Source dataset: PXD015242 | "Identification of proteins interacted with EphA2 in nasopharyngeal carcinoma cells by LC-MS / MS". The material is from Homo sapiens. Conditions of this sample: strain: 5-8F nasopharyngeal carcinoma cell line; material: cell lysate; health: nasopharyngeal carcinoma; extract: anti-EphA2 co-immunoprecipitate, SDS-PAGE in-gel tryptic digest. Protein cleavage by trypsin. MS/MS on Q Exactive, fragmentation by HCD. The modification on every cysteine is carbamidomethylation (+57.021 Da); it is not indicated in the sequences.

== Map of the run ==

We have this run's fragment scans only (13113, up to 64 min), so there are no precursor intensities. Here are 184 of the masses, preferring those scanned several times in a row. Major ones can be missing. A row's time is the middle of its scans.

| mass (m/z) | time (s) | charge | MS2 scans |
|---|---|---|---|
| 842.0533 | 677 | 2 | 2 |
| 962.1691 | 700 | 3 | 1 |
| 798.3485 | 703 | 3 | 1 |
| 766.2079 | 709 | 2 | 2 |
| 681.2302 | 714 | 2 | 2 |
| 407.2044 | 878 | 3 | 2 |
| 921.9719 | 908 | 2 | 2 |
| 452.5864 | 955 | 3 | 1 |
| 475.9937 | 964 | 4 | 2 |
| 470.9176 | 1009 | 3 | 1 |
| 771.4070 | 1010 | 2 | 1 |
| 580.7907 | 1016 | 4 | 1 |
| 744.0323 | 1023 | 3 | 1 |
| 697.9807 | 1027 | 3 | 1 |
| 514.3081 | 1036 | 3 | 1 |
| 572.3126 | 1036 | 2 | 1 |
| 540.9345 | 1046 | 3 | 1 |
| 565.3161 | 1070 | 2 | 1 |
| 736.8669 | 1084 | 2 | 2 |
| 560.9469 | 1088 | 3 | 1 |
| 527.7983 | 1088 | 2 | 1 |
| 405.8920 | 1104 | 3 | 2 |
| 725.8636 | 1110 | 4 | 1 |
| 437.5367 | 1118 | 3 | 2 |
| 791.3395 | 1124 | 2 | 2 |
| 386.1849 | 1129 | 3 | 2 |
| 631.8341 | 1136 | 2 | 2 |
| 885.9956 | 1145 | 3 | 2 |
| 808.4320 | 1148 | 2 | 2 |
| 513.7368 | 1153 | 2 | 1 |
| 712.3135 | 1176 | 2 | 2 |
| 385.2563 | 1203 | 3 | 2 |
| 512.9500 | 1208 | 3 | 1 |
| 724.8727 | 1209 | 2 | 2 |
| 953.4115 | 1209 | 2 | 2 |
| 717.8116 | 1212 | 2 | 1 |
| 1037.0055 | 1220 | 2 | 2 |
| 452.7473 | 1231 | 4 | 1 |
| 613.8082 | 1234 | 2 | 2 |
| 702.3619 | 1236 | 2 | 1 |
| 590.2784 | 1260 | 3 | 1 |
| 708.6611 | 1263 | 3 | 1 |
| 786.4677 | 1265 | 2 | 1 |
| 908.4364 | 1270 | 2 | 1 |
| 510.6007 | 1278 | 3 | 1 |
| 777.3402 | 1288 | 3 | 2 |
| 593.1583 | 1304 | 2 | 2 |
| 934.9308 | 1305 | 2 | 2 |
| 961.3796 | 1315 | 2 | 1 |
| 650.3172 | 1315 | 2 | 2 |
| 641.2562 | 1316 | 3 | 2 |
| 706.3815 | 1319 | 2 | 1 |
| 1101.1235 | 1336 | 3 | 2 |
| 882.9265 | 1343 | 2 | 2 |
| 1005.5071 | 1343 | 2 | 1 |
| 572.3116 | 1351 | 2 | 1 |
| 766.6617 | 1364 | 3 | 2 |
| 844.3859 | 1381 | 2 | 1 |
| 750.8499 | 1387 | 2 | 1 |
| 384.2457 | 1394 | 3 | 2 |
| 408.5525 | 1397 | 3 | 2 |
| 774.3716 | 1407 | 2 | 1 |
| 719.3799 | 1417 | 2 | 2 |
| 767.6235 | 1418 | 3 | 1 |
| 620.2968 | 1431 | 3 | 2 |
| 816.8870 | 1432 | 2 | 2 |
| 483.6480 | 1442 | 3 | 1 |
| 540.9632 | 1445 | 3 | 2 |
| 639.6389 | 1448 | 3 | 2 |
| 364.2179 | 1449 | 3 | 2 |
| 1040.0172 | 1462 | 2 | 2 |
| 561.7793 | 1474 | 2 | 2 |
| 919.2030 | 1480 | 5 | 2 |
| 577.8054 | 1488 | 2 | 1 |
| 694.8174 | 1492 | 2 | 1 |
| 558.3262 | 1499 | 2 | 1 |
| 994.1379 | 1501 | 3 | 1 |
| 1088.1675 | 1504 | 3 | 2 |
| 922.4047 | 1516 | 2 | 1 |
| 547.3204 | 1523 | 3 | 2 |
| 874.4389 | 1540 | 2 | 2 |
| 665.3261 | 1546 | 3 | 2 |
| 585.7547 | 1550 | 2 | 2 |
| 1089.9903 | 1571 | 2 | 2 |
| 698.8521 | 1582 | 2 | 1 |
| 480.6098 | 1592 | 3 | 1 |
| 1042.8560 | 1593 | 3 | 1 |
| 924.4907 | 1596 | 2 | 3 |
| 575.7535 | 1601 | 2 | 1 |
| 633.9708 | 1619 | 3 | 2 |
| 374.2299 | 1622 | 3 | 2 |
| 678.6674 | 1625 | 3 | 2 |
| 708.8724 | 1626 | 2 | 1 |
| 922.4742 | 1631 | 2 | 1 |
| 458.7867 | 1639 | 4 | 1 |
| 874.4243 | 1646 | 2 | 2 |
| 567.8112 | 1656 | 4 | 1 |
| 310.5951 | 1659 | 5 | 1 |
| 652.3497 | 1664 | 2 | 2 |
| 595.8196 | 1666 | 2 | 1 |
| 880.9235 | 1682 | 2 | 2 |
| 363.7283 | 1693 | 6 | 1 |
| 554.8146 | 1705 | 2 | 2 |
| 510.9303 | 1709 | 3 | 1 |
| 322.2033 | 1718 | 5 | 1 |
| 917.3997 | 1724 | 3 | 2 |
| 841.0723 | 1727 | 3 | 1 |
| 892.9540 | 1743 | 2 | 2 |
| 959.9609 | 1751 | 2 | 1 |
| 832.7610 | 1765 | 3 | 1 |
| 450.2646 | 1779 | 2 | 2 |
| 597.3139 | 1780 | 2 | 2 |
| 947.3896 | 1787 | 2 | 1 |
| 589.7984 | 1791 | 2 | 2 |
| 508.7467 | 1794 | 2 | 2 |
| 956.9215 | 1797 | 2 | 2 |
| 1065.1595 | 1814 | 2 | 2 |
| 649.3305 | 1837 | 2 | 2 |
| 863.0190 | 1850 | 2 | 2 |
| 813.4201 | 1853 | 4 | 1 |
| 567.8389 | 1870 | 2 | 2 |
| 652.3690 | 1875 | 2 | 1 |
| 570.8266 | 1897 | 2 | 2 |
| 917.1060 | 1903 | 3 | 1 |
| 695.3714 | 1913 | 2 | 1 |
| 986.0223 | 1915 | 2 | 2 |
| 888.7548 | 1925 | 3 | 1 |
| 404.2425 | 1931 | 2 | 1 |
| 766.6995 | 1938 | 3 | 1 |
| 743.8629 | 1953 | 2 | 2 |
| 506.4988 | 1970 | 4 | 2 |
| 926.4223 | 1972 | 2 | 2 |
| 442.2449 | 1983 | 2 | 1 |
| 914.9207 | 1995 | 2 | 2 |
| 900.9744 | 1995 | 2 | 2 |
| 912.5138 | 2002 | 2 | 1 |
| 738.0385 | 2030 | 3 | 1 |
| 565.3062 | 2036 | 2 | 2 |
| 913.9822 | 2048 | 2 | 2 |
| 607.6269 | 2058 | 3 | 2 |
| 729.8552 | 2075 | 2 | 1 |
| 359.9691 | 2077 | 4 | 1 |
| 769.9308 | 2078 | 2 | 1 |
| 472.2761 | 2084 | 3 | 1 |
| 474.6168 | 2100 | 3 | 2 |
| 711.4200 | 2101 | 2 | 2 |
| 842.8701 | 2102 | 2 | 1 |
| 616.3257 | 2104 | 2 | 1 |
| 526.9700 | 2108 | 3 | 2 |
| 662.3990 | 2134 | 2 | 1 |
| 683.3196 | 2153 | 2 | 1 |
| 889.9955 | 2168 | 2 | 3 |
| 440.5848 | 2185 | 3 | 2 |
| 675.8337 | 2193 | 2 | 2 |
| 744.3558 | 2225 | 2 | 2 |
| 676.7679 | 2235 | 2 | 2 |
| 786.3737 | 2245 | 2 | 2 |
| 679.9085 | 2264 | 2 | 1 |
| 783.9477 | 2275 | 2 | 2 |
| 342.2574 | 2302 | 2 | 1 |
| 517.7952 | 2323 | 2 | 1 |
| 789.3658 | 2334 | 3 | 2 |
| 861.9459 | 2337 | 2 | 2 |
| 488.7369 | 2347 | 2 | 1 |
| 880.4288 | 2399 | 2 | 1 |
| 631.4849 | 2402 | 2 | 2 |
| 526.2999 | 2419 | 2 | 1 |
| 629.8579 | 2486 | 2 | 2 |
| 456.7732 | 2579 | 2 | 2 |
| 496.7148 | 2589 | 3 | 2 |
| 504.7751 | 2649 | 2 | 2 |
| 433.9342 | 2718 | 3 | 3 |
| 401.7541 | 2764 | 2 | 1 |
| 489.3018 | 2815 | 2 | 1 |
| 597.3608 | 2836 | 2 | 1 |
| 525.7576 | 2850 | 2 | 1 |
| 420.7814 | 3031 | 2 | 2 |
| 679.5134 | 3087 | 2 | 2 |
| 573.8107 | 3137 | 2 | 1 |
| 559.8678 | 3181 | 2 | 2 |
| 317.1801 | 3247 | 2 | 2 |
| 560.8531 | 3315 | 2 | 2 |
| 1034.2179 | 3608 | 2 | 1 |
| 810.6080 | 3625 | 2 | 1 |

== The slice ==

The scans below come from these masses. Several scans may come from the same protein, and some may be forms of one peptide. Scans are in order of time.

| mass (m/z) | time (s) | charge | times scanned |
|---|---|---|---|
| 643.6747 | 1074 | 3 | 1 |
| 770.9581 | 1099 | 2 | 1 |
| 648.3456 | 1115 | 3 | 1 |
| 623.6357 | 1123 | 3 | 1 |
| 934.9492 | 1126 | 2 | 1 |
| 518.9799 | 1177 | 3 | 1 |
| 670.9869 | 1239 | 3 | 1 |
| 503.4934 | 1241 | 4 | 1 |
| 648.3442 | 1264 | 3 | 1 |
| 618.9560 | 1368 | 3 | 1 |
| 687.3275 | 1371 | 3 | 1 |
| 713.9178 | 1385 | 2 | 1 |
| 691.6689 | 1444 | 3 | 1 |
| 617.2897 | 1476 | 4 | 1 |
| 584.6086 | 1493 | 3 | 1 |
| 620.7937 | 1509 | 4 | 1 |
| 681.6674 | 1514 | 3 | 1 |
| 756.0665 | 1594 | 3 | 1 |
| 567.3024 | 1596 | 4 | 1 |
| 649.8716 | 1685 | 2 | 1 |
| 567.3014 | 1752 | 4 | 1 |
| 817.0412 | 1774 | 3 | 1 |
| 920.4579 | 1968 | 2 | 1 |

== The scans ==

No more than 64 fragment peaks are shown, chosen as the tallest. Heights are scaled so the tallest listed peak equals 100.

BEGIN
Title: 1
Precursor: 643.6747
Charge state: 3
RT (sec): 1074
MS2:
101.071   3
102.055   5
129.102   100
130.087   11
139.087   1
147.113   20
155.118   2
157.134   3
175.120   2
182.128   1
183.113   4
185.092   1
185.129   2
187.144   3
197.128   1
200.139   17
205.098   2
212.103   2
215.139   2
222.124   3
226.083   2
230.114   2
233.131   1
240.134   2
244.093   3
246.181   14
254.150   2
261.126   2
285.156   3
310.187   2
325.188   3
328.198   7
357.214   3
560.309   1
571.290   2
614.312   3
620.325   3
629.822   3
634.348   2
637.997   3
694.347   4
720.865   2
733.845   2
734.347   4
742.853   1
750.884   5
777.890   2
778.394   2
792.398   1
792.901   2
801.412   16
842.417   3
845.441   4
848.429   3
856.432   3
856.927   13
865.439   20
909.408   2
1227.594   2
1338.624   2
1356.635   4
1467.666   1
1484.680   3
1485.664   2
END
Rank 1: AKQTLENERGELANEVK
Est. probability: 99%
Labelled peaks: {"147.113": "y1+", "246.181": "y2+", "560.309": "y5+", "629.822": "y11++", "694.347": "y12++", "750.884": "y13++", "801.412": "y14++", "865.439": "y15++", "200.139": "b2+", "328.198": "b3+", "777.890": "b14++", "842.417": "b15++", "129.102": "y1-H2O+", "130.087": "y1-NH3+", "357.214": "y3-H2O+", "792.398": "y14-H2O++", "792.901": "y14-NH3++", "856.432": "y15-H2O++", "856.927": "y15-NH3++", "182.128": "b2-H2O+", "183.113": "b2-NH3+", "310.187": "b3-H2O+", "637.997": "prec-NH3+++", "157.134": "LA-CO internal", "185.129": "LA internal", "187.144": "TL-CO internal", "197.128": "TL-H2O internal", "212.103": "QT-H2O internal", "215.139": "TL internal", "226.083": "EN-H2O internal", "230.114": "QT internal", "244.093": "EN internal", "101.071": "imm. Q", "102.055": "imm. E", "778.394": "b14++ 13C"}

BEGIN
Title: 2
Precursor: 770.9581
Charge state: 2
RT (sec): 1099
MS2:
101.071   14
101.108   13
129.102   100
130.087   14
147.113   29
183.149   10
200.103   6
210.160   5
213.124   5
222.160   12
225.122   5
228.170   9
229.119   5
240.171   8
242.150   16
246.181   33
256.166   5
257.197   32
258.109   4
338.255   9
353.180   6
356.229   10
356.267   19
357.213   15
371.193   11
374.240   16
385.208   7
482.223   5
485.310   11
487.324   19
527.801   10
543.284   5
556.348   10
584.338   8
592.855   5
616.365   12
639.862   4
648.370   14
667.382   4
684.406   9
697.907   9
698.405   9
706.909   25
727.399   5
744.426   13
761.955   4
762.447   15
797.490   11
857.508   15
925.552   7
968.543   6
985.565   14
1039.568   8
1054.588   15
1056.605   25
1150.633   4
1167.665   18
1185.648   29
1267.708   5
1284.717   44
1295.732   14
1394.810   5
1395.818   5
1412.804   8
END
Rank 1: KKVEAQLQELQVK
Est. probability: 99%
Labelled peaks: {"147.113": "y1+", "246.181": "y2+", "374.240": "y3+", "487.324": "y4+", "616.365": "y5+", "744.426": "y6+", "857.508": "y7+", "985.565": "y8+", "1056.605": "y9+", "1185.648": "y10+", "1284.717": "y11+", "1412.804": "y12+", "706.909": "y12++", "257.197": "b2+", "356.267": "b3+", "485.310": "b4+", "556.348": "b5+", "684.406": "b6+", "797.490": "b7+", "925.552": "b8+", "1054.588": "b9+", "527.801": "b9++", "1167.665": "b10+", "584.338": "b10++", "1295.732": "b11+", "648.370": "b11++", "1394.810": "b12+", "697.907": "b12++", "129.102": "y1-H2O+", "130.087": "y1-NH3+", "228.170": "y2-H2O+", "356.229": "y3-H2O+", "357.213": "y3-NH3+", "727.399": "y6-NH3+", "968.543": "y8-NH3+", "1039.568": "y9-NH3+", "698.405": "y12-NH3++", "240.171": "b2-NH3+", "338.255": "b3-H2O+", "667.382": "b6-NH3+", "1150.633": "b10-NH3+", "639.862": "b11-NH3++", "101.108": "a1+", "761.955": "prec-H2O++", "762.447": "prec-NH3++", "200.103": "AQ internal", "229.119": "VE internal", "242.150": "QL internal", "258.109": "QE internal", "353.180": "LQE-H2O internal", "371.193": "LQE internal", "101.071": "imm. Q", "1395.818": "b12+ 13C"}

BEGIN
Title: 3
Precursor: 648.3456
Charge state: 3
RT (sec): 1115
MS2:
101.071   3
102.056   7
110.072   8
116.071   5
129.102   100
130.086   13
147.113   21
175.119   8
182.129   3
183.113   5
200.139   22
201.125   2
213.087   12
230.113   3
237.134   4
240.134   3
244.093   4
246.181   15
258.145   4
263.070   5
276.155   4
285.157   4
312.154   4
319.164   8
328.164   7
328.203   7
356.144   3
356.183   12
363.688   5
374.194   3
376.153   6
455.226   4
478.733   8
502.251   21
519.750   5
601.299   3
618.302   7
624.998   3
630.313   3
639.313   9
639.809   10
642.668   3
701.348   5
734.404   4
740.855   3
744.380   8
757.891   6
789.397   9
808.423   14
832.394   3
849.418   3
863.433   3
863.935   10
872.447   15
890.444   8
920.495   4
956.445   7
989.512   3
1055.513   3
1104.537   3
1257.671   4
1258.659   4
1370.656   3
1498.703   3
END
Rank 1: AKQTLE(+14.02)NERGELANEVK
Est. probability: 20%
Runners-up: AKQTLENE(+14.02)RGELANEVK (confidence 5%); AKQTLENERGE(+14.02)LANEVK (confidence 5%); AKQTLENERGELANE(+14.02)VK (confidence 5%)
Labelled peaks, assuming the first: {"147.113": "y1+", "246.181": "y2+", "1258.659": "y11+", "701.348": "y12++", "757.891": "y13++", "808.423": "y14++", "872.447": "y15++", "200.139": "b2+", "328.203": "b3+", "849.418": "b15++", "129.102": "y1-H2O+", "130.086": "y1-NH3+", "863.433": "y15-H2O++", "863.935": "y15-NH3++", "182.129": "b2-H2O+", "183.113": "b2-NH3+", "890.444": "b16-NH3++", "642.668": "prec-NH3+++", "101.071": "imm. Q", "102.056": "imm. E"}

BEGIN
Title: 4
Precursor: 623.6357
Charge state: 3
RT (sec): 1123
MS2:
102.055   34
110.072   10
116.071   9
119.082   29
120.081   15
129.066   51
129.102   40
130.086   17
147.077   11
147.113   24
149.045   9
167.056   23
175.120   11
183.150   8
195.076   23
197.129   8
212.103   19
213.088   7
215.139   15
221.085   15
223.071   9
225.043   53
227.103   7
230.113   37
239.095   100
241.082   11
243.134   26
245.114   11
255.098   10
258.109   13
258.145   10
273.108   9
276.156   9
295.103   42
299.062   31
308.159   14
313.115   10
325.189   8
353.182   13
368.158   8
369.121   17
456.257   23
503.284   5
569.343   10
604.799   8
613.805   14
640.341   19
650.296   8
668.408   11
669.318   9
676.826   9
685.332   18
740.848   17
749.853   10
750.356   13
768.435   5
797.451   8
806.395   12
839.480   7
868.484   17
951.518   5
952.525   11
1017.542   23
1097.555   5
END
Rank 1: EQLEE(+14.02)EEEAKHNLEK
Est. probability: 80%
Runners-up: EQLEEE(+14.02)EEAKHNLEK (confidence 5%)
Labelled peaks, assuming the first: {"147.113": "y1+", "276.156": "y2+", "503.284": "y4+", "640.341": "y5+", "768.435": "y6+", "839.480": "y7+", "1097.555": "y9+", "613.805": "y10++", "685.332": "y11++", "749.853": "y12++", "806.395": "y13++", "258.109": "b2+", "129.102": "y1-H2O+", "130.086": "y1-NH3+", "258.145": "y2-H2O+", "604.799": "y10-H2O++", "676.826": "y11-NH3++", "740.848": "y12-H2O++", "241.082": "b2-NH3+", "353.182": "b3-H2O+", "102.055": "a1+", "230.113": "a2+", "110.072": "imm. H", "750.356": "y12++ 13C"}

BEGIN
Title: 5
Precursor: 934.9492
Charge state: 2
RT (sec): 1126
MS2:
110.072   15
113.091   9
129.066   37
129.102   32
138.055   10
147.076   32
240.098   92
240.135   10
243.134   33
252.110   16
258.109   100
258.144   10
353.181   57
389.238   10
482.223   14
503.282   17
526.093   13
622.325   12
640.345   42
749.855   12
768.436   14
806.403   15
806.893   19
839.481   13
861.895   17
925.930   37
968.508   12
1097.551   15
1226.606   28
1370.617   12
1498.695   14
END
Rank 1: EQLEE(+14.02)EEEAKHNLEK
Est. probability: 80%
Runners-up: EQLE(+14.02)EEEEAKHNLEK (confidence 5%)
Labelled peaks, assuming the first: {"389.238": "y3+", "503.282": "y4+", "640.345": "y5+", "768.436": "y6+", "839.481": "y7+", "968.508": "y8+", "1097.551": "y9+", "1226.606": "y10+", "1498.695": "y12+", "749.855": "y12++", "806.403": "y13++", "258.109": "b2+", "861.895": "b14++", "129.102": "y1-H2O+", "258.144": "y2-H2O+", "622.325": "y5-H2O+", "240.098": "b2-H2O+", "353.181": "b3-H2O+", "482.223": "b4-H2O+", "925.930": "prec-H2O++", "243.134": "LE internal", "252.110": "HN internal", "110.072": "imm. H"}

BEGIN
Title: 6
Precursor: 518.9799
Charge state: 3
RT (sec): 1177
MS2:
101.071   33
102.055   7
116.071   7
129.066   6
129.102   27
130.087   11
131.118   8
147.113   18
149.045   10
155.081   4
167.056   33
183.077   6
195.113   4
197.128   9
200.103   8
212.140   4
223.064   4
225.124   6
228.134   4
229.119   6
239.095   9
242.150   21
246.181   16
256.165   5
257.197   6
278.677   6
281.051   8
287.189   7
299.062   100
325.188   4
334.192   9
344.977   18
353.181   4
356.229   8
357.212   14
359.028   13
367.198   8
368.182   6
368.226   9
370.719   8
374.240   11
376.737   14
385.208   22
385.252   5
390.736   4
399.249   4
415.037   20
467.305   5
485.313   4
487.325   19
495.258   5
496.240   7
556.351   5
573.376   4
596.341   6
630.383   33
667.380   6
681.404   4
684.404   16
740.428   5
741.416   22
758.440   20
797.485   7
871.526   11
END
Compared with scan 2, the neutral mass is about 14.02 Da heavier. Recurring here: scan 2's b4+, b5+, b6+, b7+, y1+, y2+, y3+ and y4+. Moved by the same mass: scan 2's y5+ to 630.383, y6+ to 758.440, y7+ to 871.526.
Rank 1: KKVEAQLQE(+14.02)LQVK
Est. probability: 90%
Labelled peaks: {"147.113": "y1+", "246.181": "y2+", "374.240": "y3+", "487.325": "y4+", "630.383": "y5+", "758.440": "y6+", "871.526": "y7+", "257.197": "b2+", "129.102": "b2++", "485.313": "b4+", "556.351": "b5+", "278.677": "b5++", "684.404": "b6+", "797.485": "b7+", "399.249": "b7++", "130.087": "y1-NH3+", "356.229": "y3-H2O+", "357.212": "y3-NH3+", "740.428": "y6-H2O+", "741.416": "y6-NH3+", "370.719": "y6-H2O++", "667.380": "b6-NH3+", "334.192": "b6-NH3++", "390.736": "b7-NH3++", "367.198": "LQE(+14.02)-H2O internal", "385.208": "LQE(+14.02) internal", "101.071": "imm. Q", "102.055": "imm. E"}

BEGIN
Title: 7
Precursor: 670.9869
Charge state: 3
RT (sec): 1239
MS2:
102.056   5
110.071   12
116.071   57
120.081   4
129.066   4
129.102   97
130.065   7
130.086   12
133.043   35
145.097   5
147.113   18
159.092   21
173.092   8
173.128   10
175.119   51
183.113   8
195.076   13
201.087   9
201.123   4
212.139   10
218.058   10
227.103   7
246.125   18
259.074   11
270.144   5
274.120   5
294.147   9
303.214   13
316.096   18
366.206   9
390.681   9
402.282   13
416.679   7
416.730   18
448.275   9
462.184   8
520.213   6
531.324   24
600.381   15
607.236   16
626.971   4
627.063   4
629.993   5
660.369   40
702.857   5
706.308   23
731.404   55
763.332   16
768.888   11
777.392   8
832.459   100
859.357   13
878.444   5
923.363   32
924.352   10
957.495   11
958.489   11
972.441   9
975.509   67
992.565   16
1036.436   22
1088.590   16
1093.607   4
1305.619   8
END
Rank 1: KM(+15.99)EDSVGCLE(+14.02)TAEEVKR
Est. probability: 90%
Labelled peaks: {"175.119": "y1+", "303.214": "y2+", "402.282": "y3+", "531.324": "y4+", "660.369": "y5+", "731.404": "y6+", "366.206": "y6++", "832.459": "y7+", "416.730": "y7++", "975.509": "y8+", "1088.590": "y9+", "702.857": "y12++", "520.213": "b4+", "607.236": "b5+", "706.308": "b6+", "763.332": "b7+", "923.363": "b8+", "462.184": "b8++", "1036.436": "b9+", "957.495": "y8-H2O+", "958.489": "y8-NH3+", "212.139": "b2-CH4SO+", "859.357": "b8-CH4SO+", "972.441": "b9-CH4SO+", "145.097": "TA-CO internal", "173.092": "TA internal", "201.087": "AE internal", "218.058": "GC internal", "246.125": "CL-CO internal", "274.120": "CL internal", "102.056": "imm. E", "133.043": "imm. C(cam)"}

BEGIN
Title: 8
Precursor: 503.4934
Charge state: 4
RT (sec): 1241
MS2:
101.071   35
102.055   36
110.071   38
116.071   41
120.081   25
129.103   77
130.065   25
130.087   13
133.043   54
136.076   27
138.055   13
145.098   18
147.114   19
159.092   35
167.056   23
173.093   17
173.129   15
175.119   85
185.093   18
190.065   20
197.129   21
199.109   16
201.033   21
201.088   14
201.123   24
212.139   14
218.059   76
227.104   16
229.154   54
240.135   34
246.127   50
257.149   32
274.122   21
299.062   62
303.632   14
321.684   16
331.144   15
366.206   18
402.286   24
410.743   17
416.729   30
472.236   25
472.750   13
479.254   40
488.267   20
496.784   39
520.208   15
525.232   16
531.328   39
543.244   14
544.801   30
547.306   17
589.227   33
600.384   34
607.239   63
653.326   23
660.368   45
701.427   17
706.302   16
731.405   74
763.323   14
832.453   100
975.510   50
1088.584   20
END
Same neutral mass as scan 7, at another charge and at about the same time. Recurring here: scan 7's y4+, y5+, y6+, y6++, y7+, y7++, y8+ and y9+.
Rank 1: KM(+15.99)EDSVGCLE(+14.02)TAEEVKR
Est. probability: 90%
Labelled peaks: {"175.119": "y1+", "402.286": "y3+", "531.328": "y4+", "660.368": "y5+", "731.405": "y6+", "366.206": "y6++", "832.453": "y7+", "416.729": "y7++", "975.510": "y8+", "1088.584": "y9+", "544.801": "y9++", "653.326": "y11++", "520.208": "b4+", "607.239": "b5+", "706.302": "b6+", "763.323": "b7+", "321.684": "y5-H2O++", "479.254": "y8-H2O++", "212.139": "b2-CH4SO+", "543.244": "b5-CH4SO+", "589.227": "b5-H2O+", "331.144": "GCL internal", "102.055": "imm. E", "133.043": "imm. C(cam)"}

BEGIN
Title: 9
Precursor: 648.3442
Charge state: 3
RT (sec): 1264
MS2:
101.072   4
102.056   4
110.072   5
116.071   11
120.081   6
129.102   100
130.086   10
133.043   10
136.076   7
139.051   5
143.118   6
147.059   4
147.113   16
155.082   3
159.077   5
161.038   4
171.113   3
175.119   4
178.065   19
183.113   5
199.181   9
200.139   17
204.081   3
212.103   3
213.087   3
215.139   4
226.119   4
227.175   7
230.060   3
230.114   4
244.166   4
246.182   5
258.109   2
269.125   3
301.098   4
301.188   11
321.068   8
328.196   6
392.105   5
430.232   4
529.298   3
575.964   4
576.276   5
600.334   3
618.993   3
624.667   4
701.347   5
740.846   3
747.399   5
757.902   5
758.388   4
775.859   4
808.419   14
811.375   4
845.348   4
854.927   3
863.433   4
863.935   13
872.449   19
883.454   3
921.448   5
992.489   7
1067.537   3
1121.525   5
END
Rank 1: AKQTLE(+14.02)NERGELANEVK
Est. probability: 10%
Runners-up: AKQTLENE(+14.02)RGELANEVK (confidence 10%); AKQTLENERGELANE(+14.02)VK (confidence 10%); AKQTLENERGE(+14.02)LANEVK (confidence 10%)
Labelled peaks, assuming the first: {"147.113": "y1+", "246.182": "y2+", "430.232": "y8++", "701.347": "y12++", "757.902": "y13++", "808.419": "y14++", "872.449": "y15++", "624.667": "y16+++", "200.139": "b2+", "328.196": "b3+", "129.102": "y1-H2O+", "130.086": "y1-NH3+", "863.935": "y15-NH3++", "183.113": "b2-NH3+", "101.072": "imm. Q", "102.056": "imm. E"}

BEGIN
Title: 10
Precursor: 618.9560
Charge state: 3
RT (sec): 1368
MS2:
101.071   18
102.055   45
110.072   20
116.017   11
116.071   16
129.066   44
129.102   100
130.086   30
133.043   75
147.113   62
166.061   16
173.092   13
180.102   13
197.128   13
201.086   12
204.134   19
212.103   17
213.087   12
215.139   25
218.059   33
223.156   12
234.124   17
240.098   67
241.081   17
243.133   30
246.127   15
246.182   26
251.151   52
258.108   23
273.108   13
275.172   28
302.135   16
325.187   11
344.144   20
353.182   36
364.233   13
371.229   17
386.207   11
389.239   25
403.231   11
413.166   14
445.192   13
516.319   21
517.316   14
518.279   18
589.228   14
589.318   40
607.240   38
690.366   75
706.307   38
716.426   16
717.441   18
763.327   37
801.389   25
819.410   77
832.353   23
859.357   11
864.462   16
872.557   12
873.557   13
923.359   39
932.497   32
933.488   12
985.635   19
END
Compared with scan 7, this peptide measures about 156.09 Da lighter. Shared peaks include that scan's b5+, b6+, b7+ and b8+. Moved by the same mass: that scan's y3+ to 246.182 (y2+ here), y8+ to 819.410 (y7+ here), y9+ to 932.497 (y8+ here).
Rank 1: KM(+15.99)EDSVGCLETAEE(+14.02)VK
Est. probability: 90%
Labelled peaks: {"147.113": "y1+", "246.182": "y2+", "389.239": "y3+", "518.279": "y4+", "589.318": "y5+", "690.366": "y6+", "819.410": "y7+", "932.497": "y8+", "607.240": "b5+", "706.307": "b6+", "763.327": "b7+", "923.359": "b8+", "129.102": "y1-H2O+", "130.086": "y1-NH3+", "371.229": "y3-H2O+", "589.228": "b5-H2O+", "859.357": "b8-CH4SO+", "302.135": "DSV internal", "344.144": "AEE(+14.02) internal", "445.192": "TAEE(+14.02) internal", "102.055": "imm. E", "133.043": "imm. C(cam)"}

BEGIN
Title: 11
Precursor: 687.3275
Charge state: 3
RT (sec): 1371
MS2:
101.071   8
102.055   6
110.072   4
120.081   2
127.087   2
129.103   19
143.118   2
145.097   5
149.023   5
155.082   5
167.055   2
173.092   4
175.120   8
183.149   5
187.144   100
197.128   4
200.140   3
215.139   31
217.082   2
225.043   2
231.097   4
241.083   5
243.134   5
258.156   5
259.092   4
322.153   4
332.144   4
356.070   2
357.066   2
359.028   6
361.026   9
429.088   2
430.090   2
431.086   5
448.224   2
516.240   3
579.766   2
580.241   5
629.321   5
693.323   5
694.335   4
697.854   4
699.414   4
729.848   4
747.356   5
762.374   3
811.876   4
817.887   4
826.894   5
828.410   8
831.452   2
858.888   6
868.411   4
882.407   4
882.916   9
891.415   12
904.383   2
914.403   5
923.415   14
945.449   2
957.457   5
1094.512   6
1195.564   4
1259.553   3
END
Rank 1: TLEEEAKTHEAQIQ(+0.98)EM(+15.99)R
Est. probability: 95%
Labelled peaks: {"175.120": "y1+", "322.153": "y2+", "580.241": "y4+", "693.323": "y5+", "579.766": "y9++", "1259.553": "y10+", "694.335": "y11++", "729.848": "y12++", "858.888": "y14++", "923.415": "y15++", "215.139": "b2+", "258.156": "y2-CH4SO+", "516.240": "y4-CH4SO+", "629.321": "y5-CH4SO+", "957.457": "y8-CH4SO+", "1195.564": "y10-CH4SO+", "697.854": "y12-CH4SO++", "826.894": "y14-CH4SO++", "891.415": "y15-CH4SO++", "914.403": "y15-H2O++", "197.128": "b2-H2O+", "187.144": "a2+", "200.140": "AK internal", "231.097": "EE-CO internal", "241.083": "EE-H2O internal", "243.134": "LE internal", "259.092": "EE internal", "101.071": "imm. Q", "102.055": "imm. E", "110.072": "imm. H"}

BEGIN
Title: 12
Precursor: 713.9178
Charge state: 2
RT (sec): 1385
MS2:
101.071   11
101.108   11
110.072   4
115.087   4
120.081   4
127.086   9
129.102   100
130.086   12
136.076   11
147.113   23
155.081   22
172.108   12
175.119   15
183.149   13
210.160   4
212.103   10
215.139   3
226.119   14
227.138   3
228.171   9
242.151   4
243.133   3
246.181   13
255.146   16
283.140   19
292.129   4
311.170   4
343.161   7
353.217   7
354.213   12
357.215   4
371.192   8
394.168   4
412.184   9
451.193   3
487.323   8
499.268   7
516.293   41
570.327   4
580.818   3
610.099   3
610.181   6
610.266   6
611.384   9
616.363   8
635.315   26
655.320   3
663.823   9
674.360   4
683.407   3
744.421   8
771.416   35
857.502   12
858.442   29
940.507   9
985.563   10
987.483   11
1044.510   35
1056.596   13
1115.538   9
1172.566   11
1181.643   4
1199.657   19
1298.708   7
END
Compared with scan 6, the neutral mass is about 128.10 Da lighter. The peaks in common include scan 6's y1+, y2+ and y4+.
Rank 1: KVE(+14.02)AQLQELQVK
Est. probability: 90%
Labelled peaks: {"147.113": "y1+", "246.181": "y2+", "487.323": "y4+", "616.363": "y5+", "744.421": "y6+", "857.502": "y7+", "985.563": "y8+", "1056.596": "y9+", "1199.657": "y10+", "1298.708": "y11+", "228.171": "b2+", "570.327": "b5+", "683.407": "b6+", "940.507": "b8+", "1181.643": "b10+", "129.102": "y1-H2O+", "130.086": "y1-NH3+", "357.215": "y3-NH3+", "210.160": "b2-H2O+", "353.217": "b3-H2O+", "101.108": "a1+", "343.161": "E(+14.02)AQ internal", "371.192": "LQE internal", "101.071": "imm. Q"}

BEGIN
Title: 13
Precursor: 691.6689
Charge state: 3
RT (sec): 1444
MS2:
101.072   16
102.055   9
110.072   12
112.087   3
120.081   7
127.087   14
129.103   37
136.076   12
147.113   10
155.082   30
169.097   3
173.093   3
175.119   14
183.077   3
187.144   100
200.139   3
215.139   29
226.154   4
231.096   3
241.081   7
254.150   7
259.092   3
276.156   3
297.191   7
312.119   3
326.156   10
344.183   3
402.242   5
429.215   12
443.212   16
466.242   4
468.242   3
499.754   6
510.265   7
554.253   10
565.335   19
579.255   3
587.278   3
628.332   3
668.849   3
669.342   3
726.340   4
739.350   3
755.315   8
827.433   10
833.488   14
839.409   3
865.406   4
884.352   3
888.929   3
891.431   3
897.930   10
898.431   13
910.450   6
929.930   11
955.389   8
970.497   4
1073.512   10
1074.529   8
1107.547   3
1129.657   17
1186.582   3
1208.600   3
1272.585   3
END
Rank 1: TLEEEAKTHE(+14.02)AQIQEM(+15.99)R
Est. probability: 25%
Runners-up: TLEEE(+14.02)AKTHEAQIQEM(+15.99)R (confidence 5%); TLEE(+14.02)EAKTHEAQIQEM(+15.99)R (confidence 5%)
Labelled peaks, assuming the first: {"175.119": "y1+", "579.255": "y4+", "891.431": "y7+", "1272.585": "y10+", "865.406": "y14++", "929.930": "y15++", "215.139": "b2+", "344.183": "b3+", "827.433": "y7-CH4SO+", "970.497": "y8-CH4SO+", "1107.547": "y9-CH4SO+", "1208.600": "y10-CH4SO+", "897.930": "y15-CH4SO++", "443.212": "b8-NH3++", "739.350": "b13-NH3++", "187.144": "a2+", "510.265": "KTHE(+14.02) internal", "101.072": "imm. Q", "102.055": "imm. E", "110.072": "imm. H", "112.087": "imm. R-NH3", "898.431": "y15-CH4SO++ 13C"}

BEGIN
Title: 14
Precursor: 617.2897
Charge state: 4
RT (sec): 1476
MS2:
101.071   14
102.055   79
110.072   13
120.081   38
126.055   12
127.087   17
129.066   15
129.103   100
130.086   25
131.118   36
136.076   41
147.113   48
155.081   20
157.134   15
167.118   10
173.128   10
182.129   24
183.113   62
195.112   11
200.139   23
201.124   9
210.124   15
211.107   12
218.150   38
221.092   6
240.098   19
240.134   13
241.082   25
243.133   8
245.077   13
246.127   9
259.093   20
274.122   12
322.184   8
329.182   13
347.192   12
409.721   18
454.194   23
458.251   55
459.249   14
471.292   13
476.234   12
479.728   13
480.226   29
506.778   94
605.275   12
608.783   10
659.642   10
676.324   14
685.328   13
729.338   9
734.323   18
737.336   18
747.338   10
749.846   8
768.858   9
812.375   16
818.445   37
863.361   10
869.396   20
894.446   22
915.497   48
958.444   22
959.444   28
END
Rank 1: QVEDEKNSFREQLEEEEEAK
Est. probability: 99%
Labelled peaks: {"147.113": "y1+", "218.150": "y2+", "347.192": "y3+", "476.234": "y4+", "605.275": "y5+", "734.323": "y6+", "863.361": "y7+", "768.858": "y12++", "812.375": "y13++", "869.396": "y14++", "729.338": "b6+", "129.103": "y1-H2O+", "130.086": "y1-NH3+", "201.124": "y2-NH3+", "958.444": "y8-H2O+", "479.728": "y8-H2O++", "210.124": "b2-H2O+", "211.107": "b2-NH3+", "454.194": "b4-H2O+", "608.783": "b10-NH3++", "737.336": "b12-NH3++", "101.071": "a1+", "200.139": "a2+", "329.182": "a3+", "102.055": "imm. E", "120.081": "imm. F"}

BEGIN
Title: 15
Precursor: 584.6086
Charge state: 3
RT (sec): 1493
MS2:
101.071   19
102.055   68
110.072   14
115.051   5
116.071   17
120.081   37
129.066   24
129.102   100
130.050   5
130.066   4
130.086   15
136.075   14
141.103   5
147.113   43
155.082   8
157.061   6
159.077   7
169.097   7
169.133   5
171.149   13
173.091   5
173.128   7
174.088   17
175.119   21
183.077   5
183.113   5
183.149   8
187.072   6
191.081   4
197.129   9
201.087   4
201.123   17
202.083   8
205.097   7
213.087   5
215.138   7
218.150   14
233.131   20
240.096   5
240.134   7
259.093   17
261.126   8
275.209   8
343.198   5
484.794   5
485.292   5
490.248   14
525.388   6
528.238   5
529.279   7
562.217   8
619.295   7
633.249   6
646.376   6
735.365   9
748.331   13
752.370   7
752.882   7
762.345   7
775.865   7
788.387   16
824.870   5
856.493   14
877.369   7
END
Rank 1: NSFREQLEEEEE(+14.02)AK
Est. probability: 65%
Runners-up: NSFREQLEEEE(+14.02)EAK (confidence 25%)
Labelled peaks, assuming the first: {"147.113": "y1+", "218.150": "y2+", "490.248": "y4+", "619.295": "y5+", "748.331": "y6+", "877.369": "y7+", "775.865": "y12++", "202.083": "b2+", "762.345": "b6+", "129.102": "y1-H2O+", "130.086": "y1-NH3+", "201.123": "y2-NH3+", "343.198": "y3-H2O+", "174.088": "a2+", "101.071": "imm. Q", "102.055": "imm. E", "120.081": "imm. F"}

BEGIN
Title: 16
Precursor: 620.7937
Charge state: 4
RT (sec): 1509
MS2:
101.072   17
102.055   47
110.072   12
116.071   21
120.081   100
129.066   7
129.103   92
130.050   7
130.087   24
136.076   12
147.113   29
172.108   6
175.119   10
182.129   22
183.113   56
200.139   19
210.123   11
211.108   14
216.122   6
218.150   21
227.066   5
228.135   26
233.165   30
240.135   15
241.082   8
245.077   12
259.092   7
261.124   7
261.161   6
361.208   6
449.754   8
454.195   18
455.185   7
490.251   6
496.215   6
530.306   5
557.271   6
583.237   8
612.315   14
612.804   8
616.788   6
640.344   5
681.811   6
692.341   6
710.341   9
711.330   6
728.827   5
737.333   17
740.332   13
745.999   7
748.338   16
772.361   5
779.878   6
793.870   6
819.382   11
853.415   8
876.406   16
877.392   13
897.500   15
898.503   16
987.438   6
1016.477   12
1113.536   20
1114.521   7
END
Relative to scan 14, the neutral mass is about 14.02 Da heavier. The peaks in common include scan 14's y1+ and y2+. Shifted by that mass, divided by the ion's charge: that scan's y3+ to 361.208, y4+ to 490.251, y6+ to 748.338, y13++ to 819.382, y14++ to 876.406.
Rank 1: QVEDEKNSFREQLEEEEE(+14.02)AK
Est. probability: 80%
Runners-up: QVEDEKNSFREQLEEEE(+14.02)EAK (confidence 10%)
Labelled peaks, assuming the first: {"147.113": "y1+", "218.150": "y2+", "361.208": "y3+", "490.251": "y4+", "748.338": "y6+", "819.382": "y13++", "876.406": "y14++", "228.135": "b2+", "681.811": "b11++", "129.103": "y1-H2O+", "130.087": "y1-NH3+", "210.123": "b2-H2O+", "211.108": "b2-NH3+", "454.195": "b4-H2O+", "583.237": "b5-H2O+", "711.330": "b6-H2O+", "737.333": "b12-NH3++", "793.870": "b13-NH3++", "987.438": "b16-NH3++", "101.072": "a1+", "200.139": "a2+", "227.066": "ED-H2O internal", "241.082": "EE-H2O internal", "245.077": "ED internal", "259.092": "EE internal", "102.055": "imm. E", "120.081": "imm. F"}

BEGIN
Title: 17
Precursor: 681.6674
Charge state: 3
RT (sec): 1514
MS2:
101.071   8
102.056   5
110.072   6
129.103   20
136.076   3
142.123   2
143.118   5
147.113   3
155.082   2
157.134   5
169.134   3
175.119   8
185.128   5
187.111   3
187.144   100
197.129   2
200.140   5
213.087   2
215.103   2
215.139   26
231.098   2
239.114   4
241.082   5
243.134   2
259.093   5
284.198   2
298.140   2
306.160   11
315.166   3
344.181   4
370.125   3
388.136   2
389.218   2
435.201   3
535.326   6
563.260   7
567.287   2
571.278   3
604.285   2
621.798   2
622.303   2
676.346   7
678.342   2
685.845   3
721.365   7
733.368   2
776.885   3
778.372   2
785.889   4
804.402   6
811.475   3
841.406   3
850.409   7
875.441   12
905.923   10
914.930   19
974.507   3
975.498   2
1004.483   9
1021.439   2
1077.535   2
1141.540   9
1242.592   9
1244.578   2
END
Against scan 11, this peptide measures about 16.98 Da lighter. Recurring here: that scan's b2+ and y1+. Shifted by that mass, divided by the ion's charge: scan 11's y4+ to 563.260, y5+ to 676.346, y9++ to 571.278, y10+ to 1242.592, y11++ to 685.845.
Rank 1: TLEEEAKTHEAQIQEMR
Est. probability: 99%
Labelled peaks: {"175.119": "y1+", "306.160": "y2+", "435.201": "y3+", "563.260": "y4+", "676.346": "y5+", "804.402": "y6+", "875.441": "y7+", "1004.483": "y8+", "1141.540": "y9+", "571.278": "y9++", "1242.592": "y10+", "621.798": "y10++", "685.845": "y11++", "721.365": "y12++", "785.889": "y13++", "850.409": "y14++", "914.930": "y15++", "215.139": "b2+", "344.181": "b3+", "776.885": "y13-H2O++", "841.406": "y14-H2O++", "905.923": "y15-H2O++", "197.129": "b2-H2O+", "187.144": "a2+", "200.140": "AK internal", "231.098": "EE-CO internal", "239.114": "TH internal", "241.082": "EE-H2O internal", "243.134": "LE internal", "259.093": "EE internal", "370.125": "EEE-H2O internal", "388.136": "EEE internal", "101.071": "imm. Q", "102.056": "imm. E", "110.072": "imm. H", "622.303": "y10++ 13C"}

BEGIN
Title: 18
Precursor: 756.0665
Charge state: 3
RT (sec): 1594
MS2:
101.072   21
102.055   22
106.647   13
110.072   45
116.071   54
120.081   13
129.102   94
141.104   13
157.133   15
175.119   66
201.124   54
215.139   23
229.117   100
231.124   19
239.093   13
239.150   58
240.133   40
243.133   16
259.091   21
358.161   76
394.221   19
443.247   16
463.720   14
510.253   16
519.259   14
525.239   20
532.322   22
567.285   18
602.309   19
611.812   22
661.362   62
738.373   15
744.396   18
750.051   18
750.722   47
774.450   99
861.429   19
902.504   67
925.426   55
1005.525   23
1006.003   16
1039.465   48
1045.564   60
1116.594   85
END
Rank 1: QKHSQAVEELAE(+14.02)QLEQTKR
Est. probability: 90%
Labelled peaks: {"175.119": "y1+", "532.322": "y4+", "661.362": "y5+", "774.450": "y6+", "902.504": "y7+", "1045.564": "y8+", "1116.594": "y9+", "744.396": "y12++", "1005.525": "y17++", "394.221": "b3+", "519.259": "b9++", "443.247": "y7-NH3++", "239.150": "b2-H2O+", "240.133": "b2-NH3+", "510.253": "b9-H2O++", "567.285": "b10-NH3++", "602.309": "b11-H2O++", "738.373": "b13-NH3++", "101.072": "a1+", "750.051": "prec-H2O+++", "201.124": "VE-CO internal", "215.139": "EL-CO internal", "229.117": "VE internal", "243.133": "EL internal", "259.091": "EE internal", "358.161": "VEE internal", "102.055": "imm. E", "110.072": "imm. H"}

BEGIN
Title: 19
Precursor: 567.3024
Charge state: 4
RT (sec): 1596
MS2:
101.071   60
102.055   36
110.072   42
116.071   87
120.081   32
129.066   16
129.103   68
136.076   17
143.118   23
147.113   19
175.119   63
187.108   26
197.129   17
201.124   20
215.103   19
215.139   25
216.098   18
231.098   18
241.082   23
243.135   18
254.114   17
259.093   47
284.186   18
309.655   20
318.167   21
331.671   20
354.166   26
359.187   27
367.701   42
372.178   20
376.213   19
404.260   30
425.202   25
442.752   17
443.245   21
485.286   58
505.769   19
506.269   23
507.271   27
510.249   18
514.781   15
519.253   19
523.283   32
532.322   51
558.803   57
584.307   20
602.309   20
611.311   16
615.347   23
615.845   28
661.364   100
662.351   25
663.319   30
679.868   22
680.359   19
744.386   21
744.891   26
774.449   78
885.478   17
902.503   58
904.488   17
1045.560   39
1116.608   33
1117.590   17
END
The same neutral mass as scan 18, in a different charge state and at about the same time. Shared peaks include scan 18's y1+, y4+, y5+, y6+, y7+, y8+, y9+ and y12++.
Rank 1: QKHSQAVEELAE(+14.02)QLEQTKR
Est. probability: 90%
Labelled peaks: {"175.119": "y1+", "404.260": "y3+", "532.322": "y4+", "661.364": "y5+", "774.449": "y6+", "902.503": "y7+", "1045.560": "y8+", "523.283": "y8++", "1116.608": "y9+", "558.803": "y9++", "615.347": "y10++", "679.868": "y11++", "744.386": "y12++", "680.359": "b6+", "519.253": "b9++", "611.311": "b11++", "885.478": "y7-NH3+", "442.752": "y7-H2O++", "443.245": "y7-NH3++", "514.781": "y8-NH3++", "120.081": "b2-H2O++", "376.213": "b3-H2O+", "663.319": "b6-NH3+", "331.671": "b6-H2O++", "510.249": "b9-H2O++", "602.309": "b11-H2O++", "101.071": "a1+", "187.108": "AE(+14.02)-CO internal", "215.103": "AE(+14.02) internal", "215.139": "EL-CO internal", "216.098": "SQ internal", "231.098": "EE-CO internal", "241.082": "EE-H2O internal", "243.135": "EL internal", "259.093": "EE internal", "354.166": "EEL-H2O internal", "372.178": "EEL internal", "102.055": "imm. E", "110.072": "imm. H", "615.845": "y10++ 13C", "744.891": "y12++ 13C"}

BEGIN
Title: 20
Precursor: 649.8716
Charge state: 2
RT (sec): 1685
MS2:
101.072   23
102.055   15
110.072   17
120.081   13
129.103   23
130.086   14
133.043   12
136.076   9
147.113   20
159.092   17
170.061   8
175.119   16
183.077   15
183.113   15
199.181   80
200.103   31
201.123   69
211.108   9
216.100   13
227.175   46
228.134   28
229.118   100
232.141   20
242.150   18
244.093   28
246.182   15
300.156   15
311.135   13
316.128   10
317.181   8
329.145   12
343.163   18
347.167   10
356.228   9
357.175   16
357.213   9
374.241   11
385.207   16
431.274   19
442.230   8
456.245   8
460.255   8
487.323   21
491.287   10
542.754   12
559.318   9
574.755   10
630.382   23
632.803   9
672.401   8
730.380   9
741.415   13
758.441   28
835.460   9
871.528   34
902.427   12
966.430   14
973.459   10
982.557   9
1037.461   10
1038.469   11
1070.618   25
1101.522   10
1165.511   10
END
Against scan 12, the neutral mass is about 128.09 Da lighter. Shared peaks include scan 12's y1+, y2+ and y4+.
Rank 1: VEAQLQE(+14.02)LQVK
Est. probability: 90%
Labelled peaks: {"147.113": "y1+", "246.182": "y2+", "374.241": "y3+", "487.323": "y4+", "630.382": "y5+", "758.441": "y6+", "871.528": "y7+", "1070.618": "y9+", "229.118": "b2+", "300.156": "b3+", "129.103": "y1-H2O+", "130.086": "y1-NH3+", "356.228": "y3-H2O+", "357.213": "y3-NH3+", "741.415": "y6-NH3+", "982.557": "y8-NH3+", "491.287": "y8-H2O++", "211.108": "b2-H2O+", "201.123": "a2+", "311.135": "EAQ-H2O internal", "329.145": "EAQ internal", "385.207": "LQE(+14.02) internal", "442.230": "EAQL internal", "101.072": "imm. Q", "102.055": "imm. E"}

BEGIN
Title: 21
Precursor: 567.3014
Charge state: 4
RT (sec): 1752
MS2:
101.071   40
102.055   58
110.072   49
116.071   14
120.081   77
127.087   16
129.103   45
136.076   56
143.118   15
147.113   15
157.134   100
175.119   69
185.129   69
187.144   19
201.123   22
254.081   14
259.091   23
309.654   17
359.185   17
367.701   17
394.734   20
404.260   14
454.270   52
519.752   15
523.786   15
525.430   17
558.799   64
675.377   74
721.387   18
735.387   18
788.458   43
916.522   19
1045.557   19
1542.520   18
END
Rank 1: QKHSQAVEELAEQLE(+14.02)QTKR
Est. probability: 40%
Labelled peaks: {"175.119": "y1+", "404.260": "y3+", "675.377": "y5+", "788.458": "y6+", "394.734": "y6++", "916.522": "y7+", "1045.557": "y8+", "558.799": "y9++", "735.387": "y12-H2O++", "120.081": "b2-H2O++", "101.071": "a1+", "157.134": "LA-CO internal", "185.129": "LA internal", "259.091": "EE internal", "102.055": "imm. E", "110.072": "imm. H"}

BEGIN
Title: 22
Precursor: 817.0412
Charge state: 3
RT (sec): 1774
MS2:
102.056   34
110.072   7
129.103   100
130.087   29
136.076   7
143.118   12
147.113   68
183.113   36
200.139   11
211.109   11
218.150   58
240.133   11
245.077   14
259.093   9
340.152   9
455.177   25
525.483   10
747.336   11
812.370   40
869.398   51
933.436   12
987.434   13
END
Compared with scan 14, this peptide measures about 17.03 Da lighter. The peaks in common include scan 14's y1+, y2+, y13++ and y14++.
Rank 1: (-17.03)-QVEDEKNSFREQLEEEEEAK
Est. probability: 90%
Labelled peaks: {"147.113": "y1+", "218.150": "y2+", "812.370": "y13++", "869.398": "y14++", "933.436": "y15++", "211.109": "b2+", "340.152": "b3+", "455.177": "b4+", "987.434": "b16++", "129.103": "y1-H2O+", "130.087": "y1-NH3+", "200.139": "y2-H2O+", "183.113": "a2+", "245.077": "ED internal", "259.093": "EE internal", "102.056": "imm. E"}

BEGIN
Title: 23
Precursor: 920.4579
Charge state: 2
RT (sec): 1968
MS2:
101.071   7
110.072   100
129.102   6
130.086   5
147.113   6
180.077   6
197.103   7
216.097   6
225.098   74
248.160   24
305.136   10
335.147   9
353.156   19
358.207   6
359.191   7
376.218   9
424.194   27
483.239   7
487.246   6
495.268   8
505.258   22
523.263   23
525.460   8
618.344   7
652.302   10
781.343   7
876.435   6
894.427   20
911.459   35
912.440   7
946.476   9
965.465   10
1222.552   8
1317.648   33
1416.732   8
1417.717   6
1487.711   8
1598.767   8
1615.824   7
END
Rank 1: HSQAVEELAEQLEQTK
Est. probability: 99%
Labelled peaks: {"147.113": "y1+", "248.160": "y2+", "376.218": "y3+", "505.258": "y4+", "618.344": "y5+", "946.476": "y8+", "1317.648": "y11+", "1416.732": "y12+", "1615.824": "y14+", "225.098": "b2+", "353.156": "b3+", "424.194": "b4+", "523.263": "b5+", "652.302": "b6+", "781.343": "b7+", "894.427": "b8+", "965.465": "b9+", "483.239": "b9++", "1222.552": "b11+", "129.102": "y1-H2O+", "130.086": "y1-NH3+", "358.207": "y3-H2O+", "359.191": "y3-NH3+", "487.246": "y4-H2O+", "1598.767": "y14-NH3+", "335.147": "b3-H2O+", "197.103": "a2+", "495.268": "a5+", "911.459": "prec-H2O++", "216.097": "SQ internal", "101.071": "imm. Q", "110.072": "imm. H"}

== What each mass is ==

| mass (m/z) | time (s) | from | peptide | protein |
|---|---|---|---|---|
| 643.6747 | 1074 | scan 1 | AKQTLENERGELANEVK | MYH9 |
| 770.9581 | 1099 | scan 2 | KKVEAQLQELQVK | MYH9 |
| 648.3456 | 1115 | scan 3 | AKQTLE(+14.02)NERGELANEVK (only a guess) | MYH9, if the peptide is right |
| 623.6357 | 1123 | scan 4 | EQLEE(+14.02)EEEAKHNLEK (site uncertain) | MYH9 |
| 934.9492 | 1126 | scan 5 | EQLEE(+14.02)EEEAKHNLEK (site uncertain) | MYH9 |
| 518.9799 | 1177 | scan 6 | KKVEAQLQE(+14.02)LQVK | MYH9 |
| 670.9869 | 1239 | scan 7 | KM(+15.99)EDSVGCLE(+14.02)TAEEVKR | MYH9 |
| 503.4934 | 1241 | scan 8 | KM(+15.99)EDSVGCLE(+14.02)TAEEVKR | MYH9 |
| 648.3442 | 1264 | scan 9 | AKQTLE(+14.02)NERGELANEVK (only a guess) | MYH9, if the peptide is right |
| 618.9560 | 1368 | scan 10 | KM(+15.99)EDSVGCLETAEE(+14.02)VK | MYH9 |
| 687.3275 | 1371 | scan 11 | TLEEEAKTHEAQIQ(+0.98)EM(+15.99)R | MYH9 |
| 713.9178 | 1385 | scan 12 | KVE(+14.02)AQLQELQVK | MYH9 |
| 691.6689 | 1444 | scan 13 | TLEEEAKTHE(+14.02)AQIQEM(+15.99)R (only a guess) | MYH9, if the peptide is right |
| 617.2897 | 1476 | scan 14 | QVEDEKNSFREQLEEEEEAK | MYH9 |
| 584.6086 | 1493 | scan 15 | NSFREQLEEEEE(+14.02)AK (site uncertain) | MYH9 |
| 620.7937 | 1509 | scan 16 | QVEDEKNSFREQLEEEEE(+14.02)AK (site uncertain) | MYH9 |
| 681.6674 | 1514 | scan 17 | TLEEEAKTHEAQIQEMR | MYH9 |
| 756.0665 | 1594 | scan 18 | QKHSQAVEELAE(+14.02)QLEQTKR | MYH9 |
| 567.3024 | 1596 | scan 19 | QKHSQAVEELAE(+14.02)QLEQTKR | MYH9 |
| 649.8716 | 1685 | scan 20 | VEAQLQE(+14.02)LQVK | MYH9 |
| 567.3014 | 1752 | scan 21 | QKHSQAVEELAEQLE(+14.02)QTKR (only a guess) | MYH9, if the peptide is right |
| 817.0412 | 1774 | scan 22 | (-17.03)-QVEDEKNSFREQLEEEEEAK | MYH9 |
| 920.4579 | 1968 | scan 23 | HSQAVEELAEQLEQTK | MYH9 |

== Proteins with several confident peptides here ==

- Scans 1, 2, 4, 5, 6, 7, 8, 10, 11, 12, 14, 15, 16, 17, 18, 19, 20, 22 and 23: 12 peptides of Myosin-9 (MYH9, P35579). These scans cover residues 1175-1210, 1218-1234, 1248-1260, 1333-1357 and 1372-1388 of its 1960 residues. Scans 3, 9, 13 and 21 may belong here too.